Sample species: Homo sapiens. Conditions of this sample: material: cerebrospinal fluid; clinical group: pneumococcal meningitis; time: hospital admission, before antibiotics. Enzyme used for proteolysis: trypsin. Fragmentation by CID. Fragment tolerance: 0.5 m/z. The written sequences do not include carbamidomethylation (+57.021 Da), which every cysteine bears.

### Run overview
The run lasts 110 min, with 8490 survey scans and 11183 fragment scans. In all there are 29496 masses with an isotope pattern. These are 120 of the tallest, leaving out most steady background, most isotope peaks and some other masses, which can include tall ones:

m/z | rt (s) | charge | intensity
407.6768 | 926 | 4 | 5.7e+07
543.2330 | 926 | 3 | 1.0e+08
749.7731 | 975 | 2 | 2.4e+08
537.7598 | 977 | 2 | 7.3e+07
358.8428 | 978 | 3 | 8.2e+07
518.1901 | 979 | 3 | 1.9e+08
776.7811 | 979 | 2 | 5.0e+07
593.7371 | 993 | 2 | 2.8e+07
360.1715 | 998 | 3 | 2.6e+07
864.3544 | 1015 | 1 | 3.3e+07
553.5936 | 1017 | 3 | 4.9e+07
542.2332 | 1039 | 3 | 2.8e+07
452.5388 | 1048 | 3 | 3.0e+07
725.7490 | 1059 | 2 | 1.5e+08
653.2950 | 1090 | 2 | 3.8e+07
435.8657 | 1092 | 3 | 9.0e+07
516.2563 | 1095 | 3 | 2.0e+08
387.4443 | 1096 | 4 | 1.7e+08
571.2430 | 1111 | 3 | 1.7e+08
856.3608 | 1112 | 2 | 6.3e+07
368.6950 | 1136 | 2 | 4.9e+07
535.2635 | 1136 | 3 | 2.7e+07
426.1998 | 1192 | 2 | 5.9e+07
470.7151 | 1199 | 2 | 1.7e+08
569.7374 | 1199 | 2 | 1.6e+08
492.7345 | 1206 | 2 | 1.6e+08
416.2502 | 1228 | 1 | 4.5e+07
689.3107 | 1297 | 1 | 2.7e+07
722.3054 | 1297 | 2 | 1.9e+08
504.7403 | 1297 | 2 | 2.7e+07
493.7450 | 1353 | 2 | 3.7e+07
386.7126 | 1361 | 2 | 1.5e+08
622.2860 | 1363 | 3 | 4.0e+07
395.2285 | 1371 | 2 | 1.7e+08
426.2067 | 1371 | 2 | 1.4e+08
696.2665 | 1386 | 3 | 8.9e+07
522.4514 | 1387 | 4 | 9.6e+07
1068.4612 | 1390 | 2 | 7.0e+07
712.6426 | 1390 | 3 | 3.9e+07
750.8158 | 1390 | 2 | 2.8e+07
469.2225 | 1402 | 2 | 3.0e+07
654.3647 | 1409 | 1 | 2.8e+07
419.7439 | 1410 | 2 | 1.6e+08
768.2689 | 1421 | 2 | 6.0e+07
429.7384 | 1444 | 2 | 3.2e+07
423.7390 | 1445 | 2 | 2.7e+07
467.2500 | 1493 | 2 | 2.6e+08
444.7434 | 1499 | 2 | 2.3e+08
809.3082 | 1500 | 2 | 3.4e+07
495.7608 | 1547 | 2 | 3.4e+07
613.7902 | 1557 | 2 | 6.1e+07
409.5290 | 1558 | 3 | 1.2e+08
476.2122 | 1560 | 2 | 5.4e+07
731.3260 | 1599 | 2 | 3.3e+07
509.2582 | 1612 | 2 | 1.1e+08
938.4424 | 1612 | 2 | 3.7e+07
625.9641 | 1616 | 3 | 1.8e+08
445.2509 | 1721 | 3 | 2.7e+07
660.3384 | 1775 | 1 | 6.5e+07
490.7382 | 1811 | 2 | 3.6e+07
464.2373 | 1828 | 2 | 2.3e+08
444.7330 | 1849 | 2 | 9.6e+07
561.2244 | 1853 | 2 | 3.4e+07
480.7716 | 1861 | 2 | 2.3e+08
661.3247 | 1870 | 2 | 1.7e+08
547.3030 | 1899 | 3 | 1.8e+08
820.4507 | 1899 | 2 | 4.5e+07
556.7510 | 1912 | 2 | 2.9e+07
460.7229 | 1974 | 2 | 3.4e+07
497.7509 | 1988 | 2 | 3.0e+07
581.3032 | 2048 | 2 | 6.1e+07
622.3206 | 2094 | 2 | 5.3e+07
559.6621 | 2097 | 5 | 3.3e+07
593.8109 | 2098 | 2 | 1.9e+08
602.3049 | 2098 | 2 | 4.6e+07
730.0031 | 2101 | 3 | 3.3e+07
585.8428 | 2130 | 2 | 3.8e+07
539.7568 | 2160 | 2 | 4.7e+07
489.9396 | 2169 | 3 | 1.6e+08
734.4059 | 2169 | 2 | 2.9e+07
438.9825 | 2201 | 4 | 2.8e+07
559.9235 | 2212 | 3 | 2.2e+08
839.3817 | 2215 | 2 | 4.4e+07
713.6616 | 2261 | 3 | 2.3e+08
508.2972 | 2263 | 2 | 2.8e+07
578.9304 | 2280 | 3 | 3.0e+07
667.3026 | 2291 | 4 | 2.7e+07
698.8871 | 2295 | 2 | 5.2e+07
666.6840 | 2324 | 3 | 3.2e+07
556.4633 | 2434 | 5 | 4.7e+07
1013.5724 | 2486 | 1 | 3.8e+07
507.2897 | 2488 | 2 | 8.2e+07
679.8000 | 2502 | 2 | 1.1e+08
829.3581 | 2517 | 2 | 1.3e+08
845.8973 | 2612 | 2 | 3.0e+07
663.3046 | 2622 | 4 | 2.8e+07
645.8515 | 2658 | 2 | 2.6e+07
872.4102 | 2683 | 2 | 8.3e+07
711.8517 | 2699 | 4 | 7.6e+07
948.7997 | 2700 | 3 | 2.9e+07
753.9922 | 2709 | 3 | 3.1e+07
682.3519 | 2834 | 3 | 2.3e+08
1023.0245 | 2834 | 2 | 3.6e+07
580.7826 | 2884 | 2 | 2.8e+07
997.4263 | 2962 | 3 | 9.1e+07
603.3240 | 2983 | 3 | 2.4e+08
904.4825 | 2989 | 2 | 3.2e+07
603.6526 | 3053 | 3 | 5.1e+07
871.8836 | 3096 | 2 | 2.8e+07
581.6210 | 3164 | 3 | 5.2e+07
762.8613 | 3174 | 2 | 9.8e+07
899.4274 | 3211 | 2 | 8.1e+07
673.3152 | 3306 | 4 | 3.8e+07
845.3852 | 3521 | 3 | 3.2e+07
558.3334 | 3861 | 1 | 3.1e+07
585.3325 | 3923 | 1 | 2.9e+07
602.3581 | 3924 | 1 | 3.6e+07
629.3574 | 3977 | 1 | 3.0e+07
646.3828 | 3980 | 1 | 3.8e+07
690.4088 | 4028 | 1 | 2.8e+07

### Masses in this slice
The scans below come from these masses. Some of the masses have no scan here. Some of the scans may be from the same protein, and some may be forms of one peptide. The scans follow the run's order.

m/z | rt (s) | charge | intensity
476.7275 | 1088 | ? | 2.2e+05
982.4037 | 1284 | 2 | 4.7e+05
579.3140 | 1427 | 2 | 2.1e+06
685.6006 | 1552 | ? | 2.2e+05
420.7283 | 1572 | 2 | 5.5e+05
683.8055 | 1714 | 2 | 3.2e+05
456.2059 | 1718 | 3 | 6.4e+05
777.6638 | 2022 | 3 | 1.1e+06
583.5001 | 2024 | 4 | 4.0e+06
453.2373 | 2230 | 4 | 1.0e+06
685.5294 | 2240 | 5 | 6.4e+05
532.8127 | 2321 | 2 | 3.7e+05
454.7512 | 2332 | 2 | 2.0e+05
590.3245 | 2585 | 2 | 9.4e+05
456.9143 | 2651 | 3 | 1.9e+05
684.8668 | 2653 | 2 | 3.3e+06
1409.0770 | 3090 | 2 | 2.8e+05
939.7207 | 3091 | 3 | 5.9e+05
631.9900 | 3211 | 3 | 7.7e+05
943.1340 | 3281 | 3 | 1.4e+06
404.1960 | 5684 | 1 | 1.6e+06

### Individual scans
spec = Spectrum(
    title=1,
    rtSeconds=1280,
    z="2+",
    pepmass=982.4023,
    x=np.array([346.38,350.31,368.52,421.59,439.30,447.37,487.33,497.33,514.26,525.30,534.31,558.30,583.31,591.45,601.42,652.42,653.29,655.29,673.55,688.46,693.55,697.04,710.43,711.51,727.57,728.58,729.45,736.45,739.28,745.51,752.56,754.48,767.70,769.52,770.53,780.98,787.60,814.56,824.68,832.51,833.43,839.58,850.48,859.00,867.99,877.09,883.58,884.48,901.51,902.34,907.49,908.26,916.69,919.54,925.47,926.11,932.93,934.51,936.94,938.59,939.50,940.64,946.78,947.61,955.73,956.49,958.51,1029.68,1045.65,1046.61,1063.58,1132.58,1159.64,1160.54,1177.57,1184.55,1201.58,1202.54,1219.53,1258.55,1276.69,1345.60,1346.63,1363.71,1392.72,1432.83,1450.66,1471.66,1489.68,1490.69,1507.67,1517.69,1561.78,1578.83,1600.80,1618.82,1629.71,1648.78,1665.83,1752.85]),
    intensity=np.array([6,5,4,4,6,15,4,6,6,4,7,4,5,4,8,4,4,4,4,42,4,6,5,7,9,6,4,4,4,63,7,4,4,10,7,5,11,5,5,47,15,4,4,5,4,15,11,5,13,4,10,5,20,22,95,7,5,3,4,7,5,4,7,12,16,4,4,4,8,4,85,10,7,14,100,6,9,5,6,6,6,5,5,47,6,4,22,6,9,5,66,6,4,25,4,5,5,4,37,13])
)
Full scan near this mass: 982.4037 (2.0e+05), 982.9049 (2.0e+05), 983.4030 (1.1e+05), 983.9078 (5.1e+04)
Ion assignments:
346.38: y3 +GNR
447.37: y4 +T
534.31: y5 +S
591.45: y6 +G
688.46: y7 +P
745.51: y8 +G
832.51: y9 +S
919.54: y10 +S
1063.58: y12 +SG
1177.57: y13 +N
1363.71: y14 +W
1450.66: y15 +S
1507.67: y16 +G
754.48: y16^2
1578.83: y17 +A
1665.83: y18 +S
1752.85: y19 +S
877.09: y19^2
925.47: y20^2 +P
514.26: b6
601.42: b7 +S
787.60: b8 +W
901.51: b9 +N
1132.58: b12 +SGS
1219.53: b13 +S
1276.69: b14 +G
1517.69: b17 +PGS
1618.82: b18 +T
814.56: y9-H2O
958.51: y11-H2O
1159.64: y13-H2O
1160.54: y13-NH3
1346.63: y14-NH3
1561.78: y17-NH3
1648.78: y18-NH3
916.69: y20-H2O^2
439.30: b5-H2O
497.33: b6-NH3
583.31: b7-H2O
769.52: b8-H2O
883.58: b9-H2O
1201.58: b13-H2O
1258.55: b14-H2O
1600.80: b18-H2O
1489.68: y16-H2O or a17
833.43: y9+i
902.34: b9+i
Match: NPSSAGSWNSGSSGPGSTGNR, probability 99%
From: Fibrinogen alpha chain (FGA, P02671)

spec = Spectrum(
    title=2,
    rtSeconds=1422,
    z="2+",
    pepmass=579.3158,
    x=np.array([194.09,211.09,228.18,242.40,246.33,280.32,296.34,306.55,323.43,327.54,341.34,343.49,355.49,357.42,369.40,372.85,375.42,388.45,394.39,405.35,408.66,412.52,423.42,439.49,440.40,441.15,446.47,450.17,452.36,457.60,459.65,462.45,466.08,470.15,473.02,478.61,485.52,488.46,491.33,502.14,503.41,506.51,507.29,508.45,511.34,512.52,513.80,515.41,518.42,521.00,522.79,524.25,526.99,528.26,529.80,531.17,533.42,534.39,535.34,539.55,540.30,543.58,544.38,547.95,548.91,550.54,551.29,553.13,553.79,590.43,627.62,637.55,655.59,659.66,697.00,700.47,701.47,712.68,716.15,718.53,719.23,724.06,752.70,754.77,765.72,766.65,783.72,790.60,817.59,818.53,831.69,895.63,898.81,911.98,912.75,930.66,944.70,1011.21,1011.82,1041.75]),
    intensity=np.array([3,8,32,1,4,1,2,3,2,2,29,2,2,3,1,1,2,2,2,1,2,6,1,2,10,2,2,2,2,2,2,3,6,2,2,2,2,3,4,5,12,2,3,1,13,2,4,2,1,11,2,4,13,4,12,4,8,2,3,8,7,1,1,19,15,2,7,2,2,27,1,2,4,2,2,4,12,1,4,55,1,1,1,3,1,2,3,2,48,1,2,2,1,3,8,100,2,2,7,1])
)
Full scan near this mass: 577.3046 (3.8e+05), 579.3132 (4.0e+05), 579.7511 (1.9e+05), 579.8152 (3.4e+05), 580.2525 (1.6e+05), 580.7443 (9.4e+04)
Ion assignments:
440.40: y3 +QHR
930.66: y7
529.80: y8^2 +K
228.18: b2 +VK
375.42: b3 +F
503.41: b4 +K
590.43: b5 +S
718.53: b6 +Q
551.29: y4-NH3
521.00: y8-H2O^2
357.42: b3-H2O
700.47: b6-H2O
701.47: b6-NH3
Match: VKFKSQQHR, probability 99%
From: Prostaglandin F2-alpha receptor (PTGFR, P43088)

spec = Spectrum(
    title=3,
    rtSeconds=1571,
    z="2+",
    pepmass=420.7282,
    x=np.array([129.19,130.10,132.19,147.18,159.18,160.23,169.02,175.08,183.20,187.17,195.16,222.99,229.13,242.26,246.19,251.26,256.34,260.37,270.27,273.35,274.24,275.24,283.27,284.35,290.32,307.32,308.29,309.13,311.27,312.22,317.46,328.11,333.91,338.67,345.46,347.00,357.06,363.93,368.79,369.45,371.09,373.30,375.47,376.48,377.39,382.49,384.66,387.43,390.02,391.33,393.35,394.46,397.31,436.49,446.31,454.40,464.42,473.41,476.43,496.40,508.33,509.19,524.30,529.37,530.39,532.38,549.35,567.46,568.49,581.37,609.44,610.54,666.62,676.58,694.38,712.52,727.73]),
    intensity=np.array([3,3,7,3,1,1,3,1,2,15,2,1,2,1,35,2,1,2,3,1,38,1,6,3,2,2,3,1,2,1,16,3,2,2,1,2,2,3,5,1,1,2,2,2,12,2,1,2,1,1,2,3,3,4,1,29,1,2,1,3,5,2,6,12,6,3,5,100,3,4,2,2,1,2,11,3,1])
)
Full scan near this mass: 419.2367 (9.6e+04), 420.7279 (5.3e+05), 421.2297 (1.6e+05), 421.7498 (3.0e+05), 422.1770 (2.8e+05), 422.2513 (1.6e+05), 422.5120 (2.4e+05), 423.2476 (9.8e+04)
Ion assignments:
147.18: y1 +K
317.46: y3 +GL
454.40: y4 +H
567.46: y5 +L
377.39: y6^2 +W
274.24: b2 +SW
387.43: b3 +L
524.30: b4 +H
581.37: b5 +G
694.38: b6 +L
129.19: y1-H2O
130.10: y1-NH3
246.19: a2
568.49: y5+i
Match: SWLHGLK, probability 99%
From: Leucine-rich alpha-2-glycoprotein (LRG1, P02750)

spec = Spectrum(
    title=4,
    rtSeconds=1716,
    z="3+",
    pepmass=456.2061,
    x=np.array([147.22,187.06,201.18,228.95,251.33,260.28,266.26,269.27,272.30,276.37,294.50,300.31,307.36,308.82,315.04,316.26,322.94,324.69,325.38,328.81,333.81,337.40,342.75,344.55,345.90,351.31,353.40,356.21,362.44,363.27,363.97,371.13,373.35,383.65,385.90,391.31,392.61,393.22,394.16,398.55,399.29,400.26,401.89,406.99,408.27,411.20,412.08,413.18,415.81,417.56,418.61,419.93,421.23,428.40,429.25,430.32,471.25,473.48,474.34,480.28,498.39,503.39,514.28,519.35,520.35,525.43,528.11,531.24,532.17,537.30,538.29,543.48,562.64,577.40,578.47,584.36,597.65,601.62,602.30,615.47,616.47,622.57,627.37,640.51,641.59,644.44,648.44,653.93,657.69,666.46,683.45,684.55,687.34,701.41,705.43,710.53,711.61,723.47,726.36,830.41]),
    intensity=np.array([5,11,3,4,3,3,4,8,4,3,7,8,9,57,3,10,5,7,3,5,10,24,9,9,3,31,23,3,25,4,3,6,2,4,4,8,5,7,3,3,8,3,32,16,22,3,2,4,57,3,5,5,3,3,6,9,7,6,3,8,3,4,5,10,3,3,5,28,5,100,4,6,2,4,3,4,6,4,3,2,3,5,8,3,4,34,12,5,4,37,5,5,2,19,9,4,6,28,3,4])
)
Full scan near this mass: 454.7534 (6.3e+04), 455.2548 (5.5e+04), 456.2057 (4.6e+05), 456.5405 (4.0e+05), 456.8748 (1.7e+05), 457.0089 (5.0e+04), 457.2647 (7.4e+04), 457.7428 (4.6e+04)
Ion assignments:
147.22: y1 +K
537.30: y4 +QDM(ox)
666.46: y5 +E
333.81: y5^2
391.31: b3 +KYV
701.41: b5 +FY
351.31: b5^2
830.41: b6 +E
519.35: y4-H2O
406.99: b6-H2O^2 or y6-NH3^2
Match: KYVFYEQDM(ox)K, probability 95%
From: NLR family CARD domain-containing protein 3 (NLRC3, Q7RTR2)

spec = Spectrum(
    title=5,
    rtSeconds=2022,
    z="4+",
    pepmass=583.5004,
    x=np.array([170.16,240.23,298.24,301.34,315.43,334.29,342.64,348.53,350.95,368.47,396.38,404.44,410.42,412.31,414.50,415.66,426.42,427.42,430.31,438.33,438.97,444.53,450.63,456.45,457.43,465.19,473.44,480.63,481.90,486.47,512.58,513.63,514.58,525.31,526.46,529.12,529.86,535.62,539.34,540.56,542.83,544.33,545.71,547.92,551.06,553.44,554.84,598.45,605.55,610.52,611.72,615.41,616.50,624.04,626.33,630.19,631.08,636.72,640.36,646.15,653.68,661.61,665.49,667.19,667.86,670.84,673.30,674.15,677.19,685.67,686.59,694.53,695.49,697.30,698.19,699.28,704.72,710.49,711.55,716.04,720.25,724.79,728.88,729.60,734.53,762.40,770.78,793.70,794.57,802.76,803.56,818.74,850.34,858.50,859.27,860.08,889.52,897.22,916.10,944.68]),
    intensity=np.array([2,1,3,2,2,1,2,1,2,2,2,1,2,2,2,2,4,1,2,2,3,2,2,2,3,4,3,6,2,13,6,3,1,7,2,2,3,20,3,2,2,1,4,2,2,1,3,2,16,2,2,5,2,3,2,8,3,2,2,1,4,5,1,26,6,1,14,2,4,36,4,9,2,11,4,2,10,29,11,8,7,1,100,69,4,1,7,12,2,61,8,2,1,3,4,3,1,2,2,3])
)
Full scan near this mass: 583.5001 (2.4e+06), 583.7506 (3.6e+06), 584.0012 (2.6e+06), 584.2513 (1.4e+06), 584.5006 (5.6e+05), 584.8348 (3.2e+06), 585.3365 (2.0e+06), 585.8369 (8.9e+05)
Ion assignments:
539.34: y4
685.67: y11^2
728.88: y12^2 +S
486.47: y12^3
802.76: y13^2 +F
535.62: y13^3
673.30: y17^3
667.19: y17-H2O^3
605.55: y10^2 or b10^2
793.70: y13-H2O^2 or y13-NH3^2
Match: WQQ(deam)GNIFSCSVM(ox)HEALHNR, probability 45%; alternatively WQQGN(deam)IFSCSVM(ox)HEALHNR, probability 35%; alternatively WQ(deam)QGNIFSCSVM(ox)HEALHNR, probability 10%
From: Immunoglobulin heavy constant gamma 3 (IGHG3, P01860)

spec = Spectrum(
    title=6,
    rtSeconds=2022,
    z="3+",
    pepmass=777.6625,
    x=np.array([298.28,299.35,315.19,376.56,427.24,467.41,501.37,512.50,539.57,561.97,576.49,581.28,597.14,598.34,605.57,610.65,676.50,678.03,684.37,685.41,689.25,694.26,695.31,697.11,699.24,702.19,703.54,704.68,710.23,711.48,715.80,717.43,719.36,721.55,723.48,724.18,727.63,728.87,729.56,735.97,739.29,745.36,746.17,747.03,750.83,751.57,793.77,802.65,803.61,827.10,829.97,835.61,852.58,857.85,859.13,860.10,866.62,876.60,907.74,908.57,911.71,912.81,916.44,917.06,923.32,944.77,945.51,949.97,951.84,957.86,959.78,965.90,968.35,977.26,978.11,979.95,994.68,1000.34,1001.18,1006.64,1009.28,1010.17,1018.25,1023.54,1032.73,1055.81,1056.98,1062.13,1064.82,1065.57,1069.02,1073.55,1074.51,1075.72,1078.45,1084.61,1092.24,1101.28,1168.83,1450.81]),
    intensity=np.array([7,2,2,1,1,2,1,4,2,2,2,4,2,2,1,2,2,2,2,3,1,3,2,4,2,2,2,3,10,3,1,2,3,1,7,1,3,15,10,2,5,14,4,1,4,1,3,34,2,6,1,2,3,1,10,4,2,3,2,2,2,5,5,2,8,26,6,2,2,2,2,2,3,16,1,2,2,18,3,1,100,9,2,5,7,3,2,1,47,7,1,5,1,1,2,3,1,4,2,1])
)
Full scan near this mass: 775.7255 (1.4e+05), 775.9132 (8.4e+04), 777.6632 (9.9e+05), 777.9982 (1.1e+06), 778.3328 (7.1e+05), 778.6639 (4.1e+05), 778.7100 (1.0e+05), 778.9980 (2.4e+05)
Ion assignments:
739.29: y6
876.60: y7 +H
1023.54: y8 +M(ox)
685.41: y11^2 +CSV
728.87: y12^2 +S
802.65: y13^2 +F
859.13: y14^2 +I
916.44: y15^2 +N(deam)
1009.28: y17^2 +QG
315.19: b2 +WQ
710.23: b6-H2O
1000.34: y17-H2O^2 or y17-NH3^2
Match: WQQGN(deam)IFSCSVM(ox)HEALHNR, probability 75%; alternatively WQQ(deam)GNIFSCSVM(ox)HEALHNR, probability 20%
From: Immunoglobulin heavy constant gamma 3 (IGHG3, P01860)

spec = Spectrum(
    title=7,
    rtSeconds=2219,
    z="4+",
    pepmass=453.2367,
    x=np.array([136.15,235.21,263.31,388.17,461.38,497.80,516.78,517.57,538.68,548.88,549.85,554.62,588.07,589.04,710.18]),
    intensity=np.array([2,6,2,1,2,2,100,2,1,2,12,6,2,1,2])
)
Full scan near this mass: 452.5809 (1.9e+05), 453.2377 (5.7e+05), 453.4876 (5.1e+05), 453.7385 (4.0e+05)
Ion assignments: no assignments
Match: none found

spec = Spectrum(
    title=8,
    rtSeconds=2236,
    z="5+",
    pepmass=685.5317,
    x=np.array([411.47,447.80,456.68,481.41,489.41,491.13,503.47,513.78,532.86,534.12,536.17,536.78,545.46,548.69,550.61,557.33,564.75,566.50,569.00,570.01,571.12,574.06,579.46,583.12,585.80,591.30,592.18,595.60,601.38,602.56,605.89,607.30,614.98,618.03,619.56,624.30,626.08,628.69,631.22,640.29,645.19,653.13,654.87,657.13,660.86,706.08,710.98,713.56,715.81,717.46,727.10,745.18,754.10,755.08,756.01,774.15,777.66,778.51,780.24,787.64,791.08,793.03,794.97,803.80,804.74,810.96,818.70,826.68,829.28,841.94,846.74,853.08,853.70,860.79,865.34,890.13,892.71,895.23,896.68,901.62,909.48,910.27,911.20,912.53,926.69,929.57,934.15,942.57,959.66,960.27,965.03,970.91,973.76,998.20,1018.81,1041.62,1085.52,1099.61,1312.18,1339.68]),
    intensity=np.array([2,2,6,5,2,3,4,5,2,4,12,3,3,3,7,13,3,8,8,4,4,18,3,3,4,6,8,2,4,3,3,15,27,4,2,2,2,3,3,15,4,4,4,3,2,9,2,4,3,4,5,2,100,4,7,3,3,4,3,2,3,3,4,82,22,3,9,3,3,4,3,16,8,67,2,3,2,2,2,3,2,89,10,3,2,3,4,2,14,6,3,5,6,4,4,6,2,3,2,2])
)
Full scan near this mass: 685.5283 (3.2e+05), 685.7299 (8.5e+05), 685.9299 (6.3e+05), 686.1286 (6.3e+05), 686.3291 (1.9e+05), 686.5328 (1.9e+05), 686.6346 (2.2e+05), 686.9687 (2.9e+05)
Ion assignments:
557.33: y10^2
614.98: y11^2 +D
754.10: y13^2 +YD
853.08: y15^2 +VV
929.57: b7
1339.68: b11
706.08: b12^2 +A
860.79: b15^2 +PVL
574.06: b15^3
910.27: b16^2 +V
607.30: b16^3
959.66: b17^2 +V
569.00: y15^3 or b9-H2O^2
640.29: y6-H2O or b17^3
803.80: b14^2 or y14^2
Match: SVHWYQQKPGQAPVLVVYDDSDRPSGIPER, probability 99%
From: Immunoglobulin lambda variable 3-21 (IGLV3-21, P80748)

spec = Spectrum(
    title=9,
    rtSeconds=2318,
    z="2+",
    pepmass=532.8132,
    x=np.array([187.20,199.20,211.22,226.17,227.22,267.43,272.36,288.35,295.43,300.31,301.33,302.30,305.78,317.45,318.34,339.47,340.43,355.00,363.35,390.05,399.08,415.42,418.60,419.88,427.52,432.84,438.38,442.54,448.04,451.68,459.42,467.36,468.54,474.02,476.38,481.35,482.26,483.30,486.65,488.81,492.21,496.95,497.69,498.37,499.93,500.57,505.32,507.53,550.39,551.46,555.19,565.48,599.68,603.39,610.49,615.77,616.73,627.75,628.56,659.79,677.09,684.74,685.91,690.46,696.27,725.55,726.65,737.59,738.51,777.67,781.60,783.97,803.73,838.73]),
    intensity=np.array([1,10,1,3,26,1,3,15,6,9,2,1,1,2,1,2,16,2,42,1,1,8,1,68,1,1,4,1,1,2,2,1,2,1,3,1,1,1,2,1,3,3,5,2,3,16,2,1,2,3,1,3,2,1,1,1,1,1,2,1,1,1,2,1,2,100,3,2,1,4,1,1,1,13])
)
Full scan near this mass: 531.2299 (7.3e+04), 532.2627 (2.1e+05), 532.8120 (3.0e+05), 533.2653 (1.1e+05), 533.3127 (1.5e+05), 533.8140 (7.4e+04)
Ion assignments:
288.35: y2 +LR
500.57: y4 +PD
725.55: y6 +PQ
363.35: y6^2
838.73: y7 +L
419.88: y7^2
476.38: y8^2 +L
227.22: b2 +LL
340.43: b3 +L
565.48: b5 +PQ
777.67: b7 +PD
199.20: a2
726.65: y6+i
Match: LLLPQPDLR, probability 99%
From: Leucine-rich alpha-2-glycoprotein (LRG1, P02750)

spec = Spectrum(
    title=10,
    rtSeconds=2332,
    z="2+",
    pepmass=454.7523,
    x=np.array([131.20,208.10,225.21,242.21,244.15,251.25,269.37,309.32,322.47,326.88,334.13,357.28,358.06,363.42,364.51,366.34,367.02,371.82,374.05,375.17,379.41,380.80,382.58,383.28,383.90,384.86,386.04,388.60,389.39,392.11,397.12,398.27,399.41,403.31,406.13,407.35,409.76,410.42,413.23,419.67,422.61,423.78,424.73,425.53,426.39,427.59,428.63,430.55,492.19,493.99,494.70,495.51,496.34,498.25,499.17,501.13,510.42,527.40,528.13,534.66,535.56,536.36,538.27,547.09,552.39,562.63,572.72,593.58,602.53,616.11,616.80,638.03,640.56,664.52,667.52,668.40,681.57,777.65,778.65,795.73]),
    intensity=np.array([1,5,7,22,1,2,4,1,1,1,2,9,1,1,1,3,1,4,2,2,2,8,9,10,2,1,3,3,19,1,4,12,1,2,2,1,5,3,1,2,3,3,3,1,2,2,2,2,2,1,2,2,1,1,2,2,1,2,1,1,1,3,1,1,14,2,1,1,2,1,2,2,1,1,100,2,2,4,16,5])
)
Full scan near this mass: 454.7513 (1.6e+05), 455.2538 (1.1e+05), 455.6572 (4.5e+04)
Ion assignments:
269.37: y2 +HI
382.58: y3 +L
495.51: y4 +L
552.39: y5 +G
667.52: y6 +D
795.73: y7 +Q
398.27: y7^2
242.21: b2 +LQ
357.28: b3 +D
778.65: y7-NH3
225.21: b2-NH3
389.39: b7^2 or y7-H2O^2
668.40: y6+i
Match: LQDGLLHI, probability 99%
From: Metalloproteinase inhibitor 1 (TIMP1, P01033)

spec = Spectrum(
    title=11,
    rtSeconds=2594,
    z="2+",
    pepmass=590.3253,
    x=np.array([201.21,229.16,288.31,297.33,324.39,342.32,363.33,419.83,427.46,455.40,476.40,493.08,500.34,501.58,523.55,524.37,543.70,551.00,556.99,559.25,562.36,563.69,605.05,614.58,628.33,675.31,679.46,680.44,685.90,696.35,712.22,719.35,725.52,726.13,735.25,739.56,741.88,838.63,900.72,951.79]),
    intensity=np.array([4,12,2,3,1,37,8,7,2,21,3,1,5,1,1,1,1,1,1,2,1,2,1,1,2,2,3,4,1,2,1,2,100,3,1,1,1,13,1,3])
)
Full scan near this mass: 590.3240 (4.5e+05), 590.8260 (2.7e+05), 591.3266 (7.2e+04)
Relative to scan 9, the neutral mass is about 115.02 Da heavier. Shared peaks include scan 9's y2, y4, y6, y6^2, y7, y7^2 and y8^2. Shifted by that mass: that scan's b2 to 342.32 (b3 here), b3 to 455.40 (b4 here), b5 to 680.44 (b6 here).
Ion assignments:
288.31: y2 +LR
500.34: y4 +PD
725.52: y6 +PQ
363.33: y6^2
838.63: y7 +L
419.83: y7^2
951.79: y8 +L
476.40: y8^2
229.16: b2 +DL
342.32: b3 +L
455.40: b4 +L
680.44: b6 +PQ
201.21: a2
427.46: a4
Match: DLLLPQPDLR, probability 99%
From: Leucine-rich alpha-2-glycoprotein (LRG1, P02750)

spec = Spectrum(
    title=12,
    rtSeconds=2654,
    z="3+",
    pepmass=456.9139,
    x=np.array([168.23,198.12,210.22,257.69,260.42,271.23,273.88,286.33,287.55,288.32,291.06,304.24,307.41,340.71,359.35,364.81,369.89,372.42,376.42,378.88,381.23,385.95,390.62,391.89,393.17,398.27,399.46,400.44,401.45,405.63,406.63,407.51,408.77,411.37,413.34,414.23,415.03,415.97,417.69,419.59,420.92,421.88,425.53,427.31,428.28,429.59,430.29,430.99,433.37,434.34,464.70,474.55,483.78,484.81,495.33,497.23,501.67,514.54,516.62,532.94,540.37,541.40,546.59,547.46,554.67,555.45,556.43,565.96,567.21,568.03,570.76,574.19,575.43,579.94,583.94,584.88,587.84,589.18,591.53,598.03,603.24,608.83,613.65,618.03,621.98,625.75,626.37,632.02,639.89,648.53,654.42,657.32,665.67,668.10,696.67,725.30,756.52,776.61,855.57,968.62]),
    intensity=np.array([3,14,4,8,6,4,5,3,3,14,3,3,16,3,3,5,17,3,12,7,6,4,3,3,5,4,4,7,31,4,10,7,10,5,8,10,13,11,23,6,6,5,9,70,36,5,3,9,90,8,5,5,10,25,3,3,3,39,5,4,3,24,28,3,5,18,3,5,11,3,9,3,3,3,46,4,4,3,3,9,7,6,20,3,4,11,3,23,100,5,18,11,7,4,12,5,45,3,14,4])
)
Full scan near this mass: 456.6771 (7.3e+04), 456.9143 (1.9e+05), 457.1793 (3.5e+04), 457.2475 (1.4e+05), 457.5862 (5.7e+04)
Ion assignments:
288.32: y2 +IR
613.65: y5 +PMP
307.41: y5^2
855.57: y7 +QN
968.62: y8 +I
484.81: y8^2
401.45: b4
514.54: b5 +I
756.52: b7 +QN
427.31: b8^2 +P
541.40: b10^2 +MP
598.03: b11^2 +I
369.89: b7-H2O^2
Match: VTTVIQNPMPIR, probability 90%
From: B-cell receptor CD22 (CD22, P20273)

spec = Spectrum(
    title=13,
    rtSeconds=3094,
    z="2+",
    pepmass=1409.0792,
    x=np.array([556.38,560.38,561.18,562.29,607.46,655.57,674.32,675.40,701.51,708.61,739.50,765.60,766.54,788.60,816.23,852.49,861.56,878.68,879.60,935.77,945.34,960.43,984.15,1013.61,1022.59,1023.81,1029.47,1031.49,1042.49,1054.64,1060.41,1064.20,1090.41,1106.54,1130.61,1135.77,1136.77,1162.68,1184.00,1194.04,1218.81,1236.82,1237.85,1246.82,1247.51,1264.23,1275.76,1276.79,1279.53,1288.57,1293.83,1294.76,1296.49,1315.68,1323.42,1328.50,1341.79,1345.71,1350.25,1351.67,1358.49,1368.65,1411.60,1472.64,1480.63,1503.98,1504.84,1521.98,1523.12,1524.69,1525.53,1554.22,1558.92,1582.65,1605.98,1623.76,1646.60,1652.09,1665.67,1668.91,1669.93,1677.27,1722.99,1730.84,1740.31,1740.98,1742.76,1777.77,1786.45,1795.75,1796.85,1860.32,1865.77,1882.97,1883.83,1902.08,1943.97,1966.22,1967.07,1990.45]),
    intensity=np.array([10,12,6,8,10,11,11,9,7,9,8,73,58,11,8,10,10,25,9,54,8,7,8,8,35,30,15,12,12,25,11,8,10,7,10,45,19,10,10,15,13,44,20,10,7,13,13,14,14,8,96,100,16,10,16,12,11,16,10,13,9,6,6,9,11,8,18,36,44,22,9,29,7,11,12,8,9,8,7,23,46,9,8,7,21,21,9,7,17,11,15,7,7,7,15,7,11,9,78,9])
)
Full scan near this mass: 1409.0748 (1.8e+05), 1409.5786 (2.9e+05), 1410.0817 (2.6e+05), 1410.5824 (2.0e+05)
Ion assignments:
607.46: y5
708.61: y6 +T
765.60: y7 +G
878.68: y8 +I
935.77: y9 +G
1022.59: y10 +S
1135.77: y11 +L
1236.82: y12 +T
1293.83: y13 +G
1521.98: y15 +DL
1668.91: y16 +M(ox)
1966.22: y19 +PEA
852.49: b8
1296.49: b12
1411.60: b13 +D
1524.69: b14 +L
1795.75: b17 +GTL
1882.97: b18 +S
1218.81: y12-H2O
1275.76: y13-H2O
1276.79: y13-NH3
1503.98: y15-H2O
1504.84: y15-NH3
1722.99: y17-NH3
674.32: b7-H2O
1060.41: b10-H2O
1777.77: b17-H2O
861.56: y8-NH3 or y17-H2O^2
879.60: y8+i
1136.77: y11+i
1237.85: y12+i
1525.53: b14+i
1796.85: b17+i
Match: TSEDGSDCPEAM(ox)DLGTLSGIGTLDGFR, probability 99%
From: Fibrinogen alpha chain (FGA, P02671)

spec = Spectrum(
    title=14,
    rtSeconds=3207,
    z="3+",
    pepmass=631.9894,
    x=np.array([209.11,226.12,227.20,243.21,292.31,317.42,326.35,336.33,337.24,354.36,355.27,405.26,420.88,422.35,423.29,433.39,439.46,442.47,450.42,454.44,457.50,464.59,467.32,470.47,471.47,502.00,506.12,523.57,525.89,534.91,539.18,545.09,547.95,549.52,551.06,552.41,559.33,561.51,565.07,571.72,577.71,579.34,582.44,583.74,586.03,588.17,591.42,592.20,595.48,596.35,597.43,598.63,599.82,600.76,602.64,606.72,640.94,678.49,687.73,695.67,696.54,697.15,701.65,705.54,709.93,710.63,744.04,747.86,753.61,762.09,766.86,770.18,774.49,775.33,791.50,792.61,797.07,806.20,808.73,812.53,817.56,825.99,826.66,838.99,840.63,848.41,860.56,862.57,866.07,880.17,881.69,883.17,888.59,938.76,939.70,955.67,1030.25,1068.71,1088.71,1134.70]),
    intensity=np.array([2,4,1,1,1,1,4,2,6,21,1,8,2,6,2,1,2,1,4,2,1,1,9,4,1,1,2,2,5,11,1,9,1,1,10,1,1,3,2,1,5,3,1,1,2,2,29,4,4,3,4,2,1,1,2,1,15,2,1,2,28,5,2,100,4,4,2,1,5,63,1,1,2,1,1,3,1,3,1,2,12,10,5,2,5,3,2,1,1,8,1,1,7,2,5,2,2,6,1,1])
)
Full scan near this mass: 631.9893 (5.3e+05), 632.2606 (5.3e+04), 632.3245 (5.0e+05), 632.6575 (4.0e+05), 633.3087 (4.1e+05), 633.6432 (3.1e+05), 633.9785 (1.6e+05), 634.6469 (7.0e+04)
Ion assignments:
454.44: y4
753.61: y6 +WL
840.63: y7 +S
420.88: y7^2
939.70: y8 +V
470.47: y8^2
1068.71: y9 +E
534.91: y9^2
591.42: y10^2 +L
640.94: y11^2 +V
705.54: y12^2 +E
762.09: y13^2 +L
825.99: y14^2 +Q
551.06: y14^3
826.66: b7
525.89: y9-H2O^2
226.12: b2-H2O
354.36: b3-H2O
467.32: b4-H2O
597.43: b5-NH3
696.54: y12-H2O^2 or b6-NH3
355.27: b3-H2O+i
Match: ENQLEVLEVSWLHGLK, probability 99%
From: Leucine-rich alpha-2-glycoprotein (LRG1, P02750)

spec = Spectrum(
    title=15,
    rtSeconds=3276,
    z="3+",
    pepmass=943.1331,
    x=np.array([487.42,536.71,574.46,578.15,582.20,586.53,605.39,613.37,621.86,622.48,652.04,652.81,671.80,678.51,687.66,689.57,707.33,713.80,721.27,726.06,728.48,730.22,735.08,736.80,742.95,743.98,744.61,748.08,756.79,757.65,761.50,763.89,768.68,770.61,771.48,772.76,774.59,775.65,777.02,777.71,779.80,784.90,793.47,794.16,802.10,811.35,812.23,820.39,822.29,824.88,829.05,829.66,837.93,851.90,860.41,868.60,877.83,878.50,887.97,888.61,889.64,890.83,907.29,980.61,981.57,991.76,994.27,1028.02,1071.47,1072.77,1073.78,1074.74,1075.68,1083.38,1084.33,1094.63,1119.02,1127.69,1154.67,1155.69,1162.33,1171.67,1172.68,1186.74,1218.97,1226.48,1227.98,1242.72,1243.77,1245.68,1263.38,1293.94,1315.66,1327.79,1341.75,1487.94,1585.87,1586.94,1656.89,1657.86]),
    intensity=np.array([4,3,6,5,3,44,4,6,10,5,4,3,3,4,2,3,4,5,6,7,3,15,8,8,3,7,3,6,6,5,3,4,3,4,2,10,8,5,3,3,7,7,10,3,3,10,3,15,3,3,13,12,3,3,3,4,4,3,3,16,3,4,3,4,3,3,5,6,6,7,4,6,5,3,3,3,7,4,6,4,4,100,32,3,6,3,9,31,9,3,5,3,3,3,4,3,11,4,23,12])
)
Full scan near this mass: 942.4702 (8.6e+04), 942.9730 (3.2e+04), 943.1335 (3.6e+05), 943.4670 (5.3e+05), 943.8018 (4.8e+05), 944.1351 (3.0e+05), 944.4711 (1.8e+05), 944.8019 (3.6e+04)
Ion assignments:
487.42: y4
574.46: y5 +S
774.59: y7 +SL
888.61: y8 +N
1171.67: y10 +PW
586.53: y10^2
1242.72: y11 +A
621.86: y11^2
1341.75: y12 +V
1094.63: y19^2
730.22: y19^3
991.76: b9
743.98: b13^2
1585.87: b14 +V
793.47: b14^2
1656.89: b15 +A
829.05: b15^2
1127.69: b20^2
1227.98: b22^2 +SL
1154.67: y10-NH3
735.08: b13-H2O^2
820.39: b15-H2O^2 or b15-NH3^2
889.64: y8+i
1155.69: y10-NH3+i
1172.68: y10+i
1243.77: y11+i
1586.94: b14+i
1657.86: b15+i
Match: LQDGLLHITTCSFVAPWNSLSLAQR, probability 99%
From: Metalloproteinase inhibitor 1 (TIMP1, P01033)

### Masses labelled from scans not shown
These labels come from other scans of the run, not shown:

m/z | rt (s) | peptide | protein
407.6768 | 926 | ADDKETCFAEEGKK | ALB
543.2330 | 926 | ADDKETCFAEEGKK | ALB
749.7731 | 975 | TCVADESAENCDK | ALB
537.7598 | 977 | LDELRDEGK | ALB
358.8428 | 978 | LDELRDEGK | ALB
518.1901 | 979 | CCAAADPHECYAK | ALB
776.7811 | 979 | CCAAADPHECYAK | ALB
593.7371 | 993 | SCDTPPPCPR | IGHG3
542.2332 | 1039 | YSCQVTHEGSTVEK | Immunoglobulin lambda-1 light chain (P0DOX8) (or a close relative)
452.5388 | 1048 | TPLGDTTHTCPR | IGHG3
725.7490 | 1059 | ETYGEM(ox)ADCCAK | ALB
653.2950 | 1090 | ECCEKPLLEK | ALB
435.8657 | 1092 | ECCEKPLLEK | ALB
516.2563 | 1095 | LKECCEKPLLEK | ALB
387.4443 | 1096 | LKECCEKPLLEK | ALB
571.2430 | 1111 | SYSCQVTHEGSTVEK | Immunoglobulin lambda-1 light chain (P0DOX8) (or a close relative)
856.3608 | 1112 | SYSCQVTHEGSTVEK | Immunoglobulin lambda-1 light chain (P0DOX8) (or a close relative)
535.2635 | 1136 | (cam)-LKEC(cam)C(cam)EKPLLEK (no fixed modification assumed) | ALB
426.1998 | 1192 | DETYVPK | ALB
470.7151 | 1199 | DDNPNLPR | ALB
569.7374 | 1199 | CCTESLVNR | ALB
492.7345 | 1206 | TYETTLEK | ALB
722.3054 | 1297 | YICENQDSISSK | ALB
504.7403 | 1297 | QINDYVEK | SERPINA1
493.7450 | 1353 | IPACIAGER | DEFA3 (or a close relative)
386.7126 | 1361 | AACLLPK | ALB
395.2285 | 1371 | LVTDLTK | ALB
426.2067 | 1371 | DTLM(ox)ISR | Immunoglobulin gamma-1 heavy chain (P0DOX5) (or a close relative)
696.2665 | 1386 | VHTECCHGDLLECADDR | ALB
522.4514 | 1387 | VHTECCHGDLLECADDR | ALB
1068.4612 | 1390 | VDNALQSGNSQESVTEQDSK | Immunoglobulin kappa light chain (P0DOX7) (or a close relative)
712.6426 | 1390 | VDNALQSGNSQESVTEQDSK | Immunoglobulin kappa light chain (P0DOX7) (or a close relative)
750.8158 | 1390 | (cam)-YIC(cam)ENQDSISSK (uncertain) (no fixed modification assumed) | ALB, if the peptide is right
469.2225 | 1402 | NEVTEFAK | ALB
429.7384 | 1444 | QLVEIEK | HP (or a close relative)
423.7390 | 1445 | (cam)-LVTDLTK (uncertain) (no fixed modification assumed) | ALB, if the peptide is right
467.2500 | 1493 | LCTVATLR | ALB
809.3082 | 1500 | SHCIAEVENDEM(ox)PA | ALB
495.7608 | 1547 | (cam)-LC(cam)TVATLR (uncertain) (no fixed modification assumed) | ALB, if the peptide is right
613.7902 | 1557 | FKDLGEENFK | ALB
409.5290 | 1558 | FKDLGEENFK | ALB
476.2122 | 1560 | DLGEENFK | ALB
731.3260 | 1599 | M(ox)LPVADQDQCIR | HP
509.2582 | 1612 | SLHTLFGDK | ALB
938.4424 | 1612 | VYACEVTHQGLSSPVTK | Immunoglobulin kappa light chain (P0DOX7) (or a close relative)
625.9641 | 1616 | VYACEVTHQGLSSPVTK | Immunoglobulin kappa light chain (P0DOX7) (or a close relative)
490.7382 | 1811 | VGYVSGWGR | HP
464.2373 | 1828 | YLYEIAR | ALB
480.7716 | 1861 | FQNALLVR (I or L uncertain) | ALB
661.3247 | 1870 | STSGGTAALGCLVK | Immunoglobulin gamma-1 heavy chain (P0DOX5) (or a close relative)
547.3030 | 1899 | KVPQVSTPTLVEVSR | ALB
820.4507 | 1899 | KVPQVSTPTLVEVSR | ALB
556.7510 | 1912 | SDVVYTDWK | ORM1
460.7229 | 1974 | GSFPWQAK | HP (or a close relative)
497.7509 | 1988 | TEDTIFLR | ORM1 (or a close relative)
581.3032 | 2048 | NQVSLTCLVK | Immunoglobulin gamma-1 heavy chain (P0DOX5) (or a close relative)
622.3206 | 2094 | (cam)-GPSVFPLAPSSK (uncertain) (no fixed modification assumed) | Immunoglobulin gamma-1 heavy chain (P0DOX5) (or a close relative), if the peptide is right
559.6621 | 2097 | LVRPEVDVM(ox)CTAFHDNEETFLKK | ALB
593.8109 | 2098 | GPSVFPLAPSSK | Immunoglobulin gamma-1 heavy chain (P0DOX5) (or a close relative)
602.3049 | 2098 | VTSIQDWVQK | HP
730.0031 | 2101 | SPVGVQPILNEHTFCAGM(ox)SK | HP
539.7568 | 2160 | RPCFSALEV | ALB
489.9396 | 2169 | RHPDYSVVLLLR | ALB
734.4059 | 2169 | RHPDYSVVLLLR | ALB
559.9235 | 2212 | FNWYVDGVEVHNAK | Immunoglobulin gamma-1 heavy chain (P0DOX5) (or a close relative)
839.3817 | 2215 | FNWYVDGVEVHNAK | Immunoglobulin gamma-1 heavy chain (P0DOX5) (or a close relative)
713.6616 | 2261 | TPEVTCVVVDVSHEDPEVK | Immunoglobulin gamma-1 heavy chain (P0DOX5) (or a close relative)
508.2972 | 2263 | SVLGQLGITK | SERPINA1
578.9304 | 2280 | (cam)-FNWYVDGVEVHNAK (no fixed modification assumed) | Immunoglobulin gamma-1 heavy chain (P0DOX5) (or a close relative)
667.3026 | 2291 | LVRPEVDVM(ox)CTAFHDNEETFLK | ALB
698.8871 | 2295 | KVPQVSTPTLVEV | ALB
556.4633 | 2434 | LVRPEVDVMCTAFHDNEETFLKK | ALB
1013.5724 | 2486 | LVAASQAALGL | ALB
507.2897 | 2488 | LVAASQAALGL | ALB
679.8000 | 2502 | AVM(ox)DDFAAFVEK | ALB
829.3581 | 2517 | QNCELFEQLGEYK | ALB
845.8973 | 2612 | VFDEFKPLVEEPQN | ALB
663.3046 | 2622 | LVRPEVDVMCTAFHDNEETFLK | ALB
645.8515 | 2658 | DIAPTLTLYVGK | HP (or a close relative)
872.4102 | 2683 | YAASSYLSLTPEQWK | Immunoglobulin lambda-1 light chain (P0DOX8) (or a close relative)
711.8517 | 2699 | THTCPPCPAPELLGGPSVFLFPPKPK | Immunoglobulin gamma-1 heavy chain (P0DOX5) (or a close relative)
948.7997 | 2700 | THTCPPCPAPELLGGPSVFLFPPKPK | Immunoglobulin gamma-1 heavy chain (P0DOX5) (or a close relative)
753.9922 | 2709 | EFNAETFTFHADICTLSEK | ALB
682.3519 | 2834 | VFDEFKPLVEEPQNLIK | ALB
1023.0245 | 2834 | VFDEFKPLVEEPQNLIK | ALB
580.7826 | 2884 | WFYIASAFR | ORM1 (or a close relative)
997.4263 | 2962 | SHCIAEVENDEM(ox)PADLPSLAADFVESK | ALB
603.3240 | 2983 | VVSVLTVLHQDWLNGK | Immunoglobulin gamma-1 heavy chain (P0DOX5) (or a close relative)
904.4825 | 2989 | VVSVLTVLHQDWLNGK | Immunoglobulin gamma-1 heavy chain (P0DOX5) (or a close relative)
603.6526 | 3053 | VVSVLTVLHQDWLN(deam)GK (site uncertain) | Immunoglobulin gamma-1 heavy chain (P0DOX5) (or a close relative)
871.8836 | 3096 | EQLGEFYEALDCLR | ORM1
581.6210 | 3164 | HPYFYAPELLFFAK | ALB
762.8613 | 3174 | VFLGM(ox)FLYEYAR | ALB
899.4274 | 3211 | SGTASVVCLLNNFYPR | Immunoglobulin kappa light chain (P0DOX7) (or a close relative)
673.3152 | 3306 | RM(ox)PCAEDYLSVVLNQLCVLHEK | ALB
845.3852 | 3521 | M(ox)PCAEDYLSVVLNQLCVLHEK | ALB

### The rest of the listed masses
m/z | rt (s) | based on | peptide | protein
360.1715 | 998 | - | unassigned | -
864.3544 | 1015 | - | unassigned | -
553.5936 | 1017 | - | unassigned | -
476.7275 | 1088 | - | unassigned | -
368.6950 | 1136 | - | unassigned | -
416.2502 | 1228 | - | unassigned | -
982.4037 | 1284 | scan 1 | NPSSAGSWNSGSSGPGSTGNR | FGA
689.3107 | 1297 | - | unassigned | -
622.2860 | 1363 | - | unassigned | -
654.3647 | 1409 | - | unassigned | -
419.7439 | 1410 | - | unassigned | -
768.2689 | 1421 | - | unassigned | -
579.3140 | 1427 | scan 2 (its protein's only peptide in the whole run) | VKFKSQQHR | PTGFR (rests on one peptide)
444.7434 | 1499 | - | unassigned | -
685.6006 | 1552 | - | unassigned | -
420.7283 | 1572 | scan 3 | SWLHGLK | LRG1
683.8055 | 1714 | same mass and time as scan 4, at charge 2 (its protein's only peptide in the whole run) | KYVFYEQDM(ox)K | NLRC3 (rests on one peptide)
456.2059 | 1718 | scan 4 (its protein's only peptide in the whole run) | KYVFYEQDM(ox)K | NLRC3 (rests on one peptide)
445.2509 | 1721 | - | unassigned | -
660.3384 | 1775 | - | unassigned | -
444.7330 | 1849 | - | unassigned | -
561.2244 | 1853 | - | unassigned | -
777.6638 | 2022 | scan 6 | WQQGN(deam)IFSCSVM(ox)HEALHNR (site uncertain) | IGHG3
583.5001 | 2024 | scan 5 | WQQ(deam)GNIFSCSVM(ox)HEALHNR (site uncertain) | IGHG3
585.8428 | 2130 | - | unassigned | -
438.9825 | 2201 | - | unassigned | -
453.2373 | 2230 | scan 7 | unassigned | -
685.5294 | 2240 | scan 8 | SVHWYQQKPGQAPVLVVYDDSDRPSGIPER | IGLV3-21
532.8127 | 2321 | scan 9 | LLLPQPDLR | LRG1
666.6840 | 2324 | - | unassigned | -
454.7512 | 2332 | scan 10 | LQDGLLHI | TIMP1
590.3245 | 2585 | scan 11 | DLLLPQPDLR | LRG1
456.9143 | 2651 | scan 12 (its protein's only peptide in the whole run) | VTTVIQNPMPIR | CD22 (rests on one peptide)
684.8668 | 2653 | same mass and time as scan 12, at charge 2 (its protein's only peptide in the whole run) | VTTVIQNPMPIR | CD22 (rests on one peptide)
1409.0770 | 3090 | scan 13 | TSEDGSDCPEAM(ox)DLGTLSGIGTLDGFR | FGA
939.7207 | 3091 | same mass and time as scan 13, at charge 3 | TSEDGSDCPEAM(ox)DLGTLSGIGTLDGFR | FGA
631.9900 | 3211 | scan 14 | ENQLEVLEVSWLHGLK | LRG1
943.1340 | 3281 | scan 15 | LQDGLLHITTCSFVAPWNSLSLAQR | TIMP1
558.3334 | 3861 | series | likely an ethoxylated polymer, one of a series 44.026 Da apart in neutral mass | -
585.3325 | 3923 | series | likely an ethoxylated polymer, one of a series 44.026 Da apart in neutral mass | -
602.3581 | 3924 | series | likely an ethoxylated polymer, one of a series 44.026 Da apart in neutral mass | -
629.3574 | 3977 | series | likely an ethoxylated polymer, one of a series 44.026 Da apart in neutral mass | -
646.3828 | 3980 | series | likely an ethoxylated polymer, one of a series 44.026 Da apart in neutral mass | -
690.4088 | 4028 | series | likely an ethoxylated polymer, one of a series 44.026 Da apart in neutral mass | -
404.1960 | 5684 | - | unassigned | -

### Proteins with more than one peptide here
- Scans 1 and 13: 2 peptides of Fibrinogen alpha chain (FGA, P02671). These scans cover residues 288-308 and 484-510 of its 866 residues.
- Scans 3, 9, 11 and 14: 4 peptides of Leucine-rich alpha-2-glycoprotein (LRG1, P02750). These scans cover residues 149-164 and 230-239 of its 347 residues.
- Scans 10 and 15: 2 peptides of Metalloproteinase inhibitor 1 (TIMP1, P01033). These scans cover residues 112-136 of its 207 residues.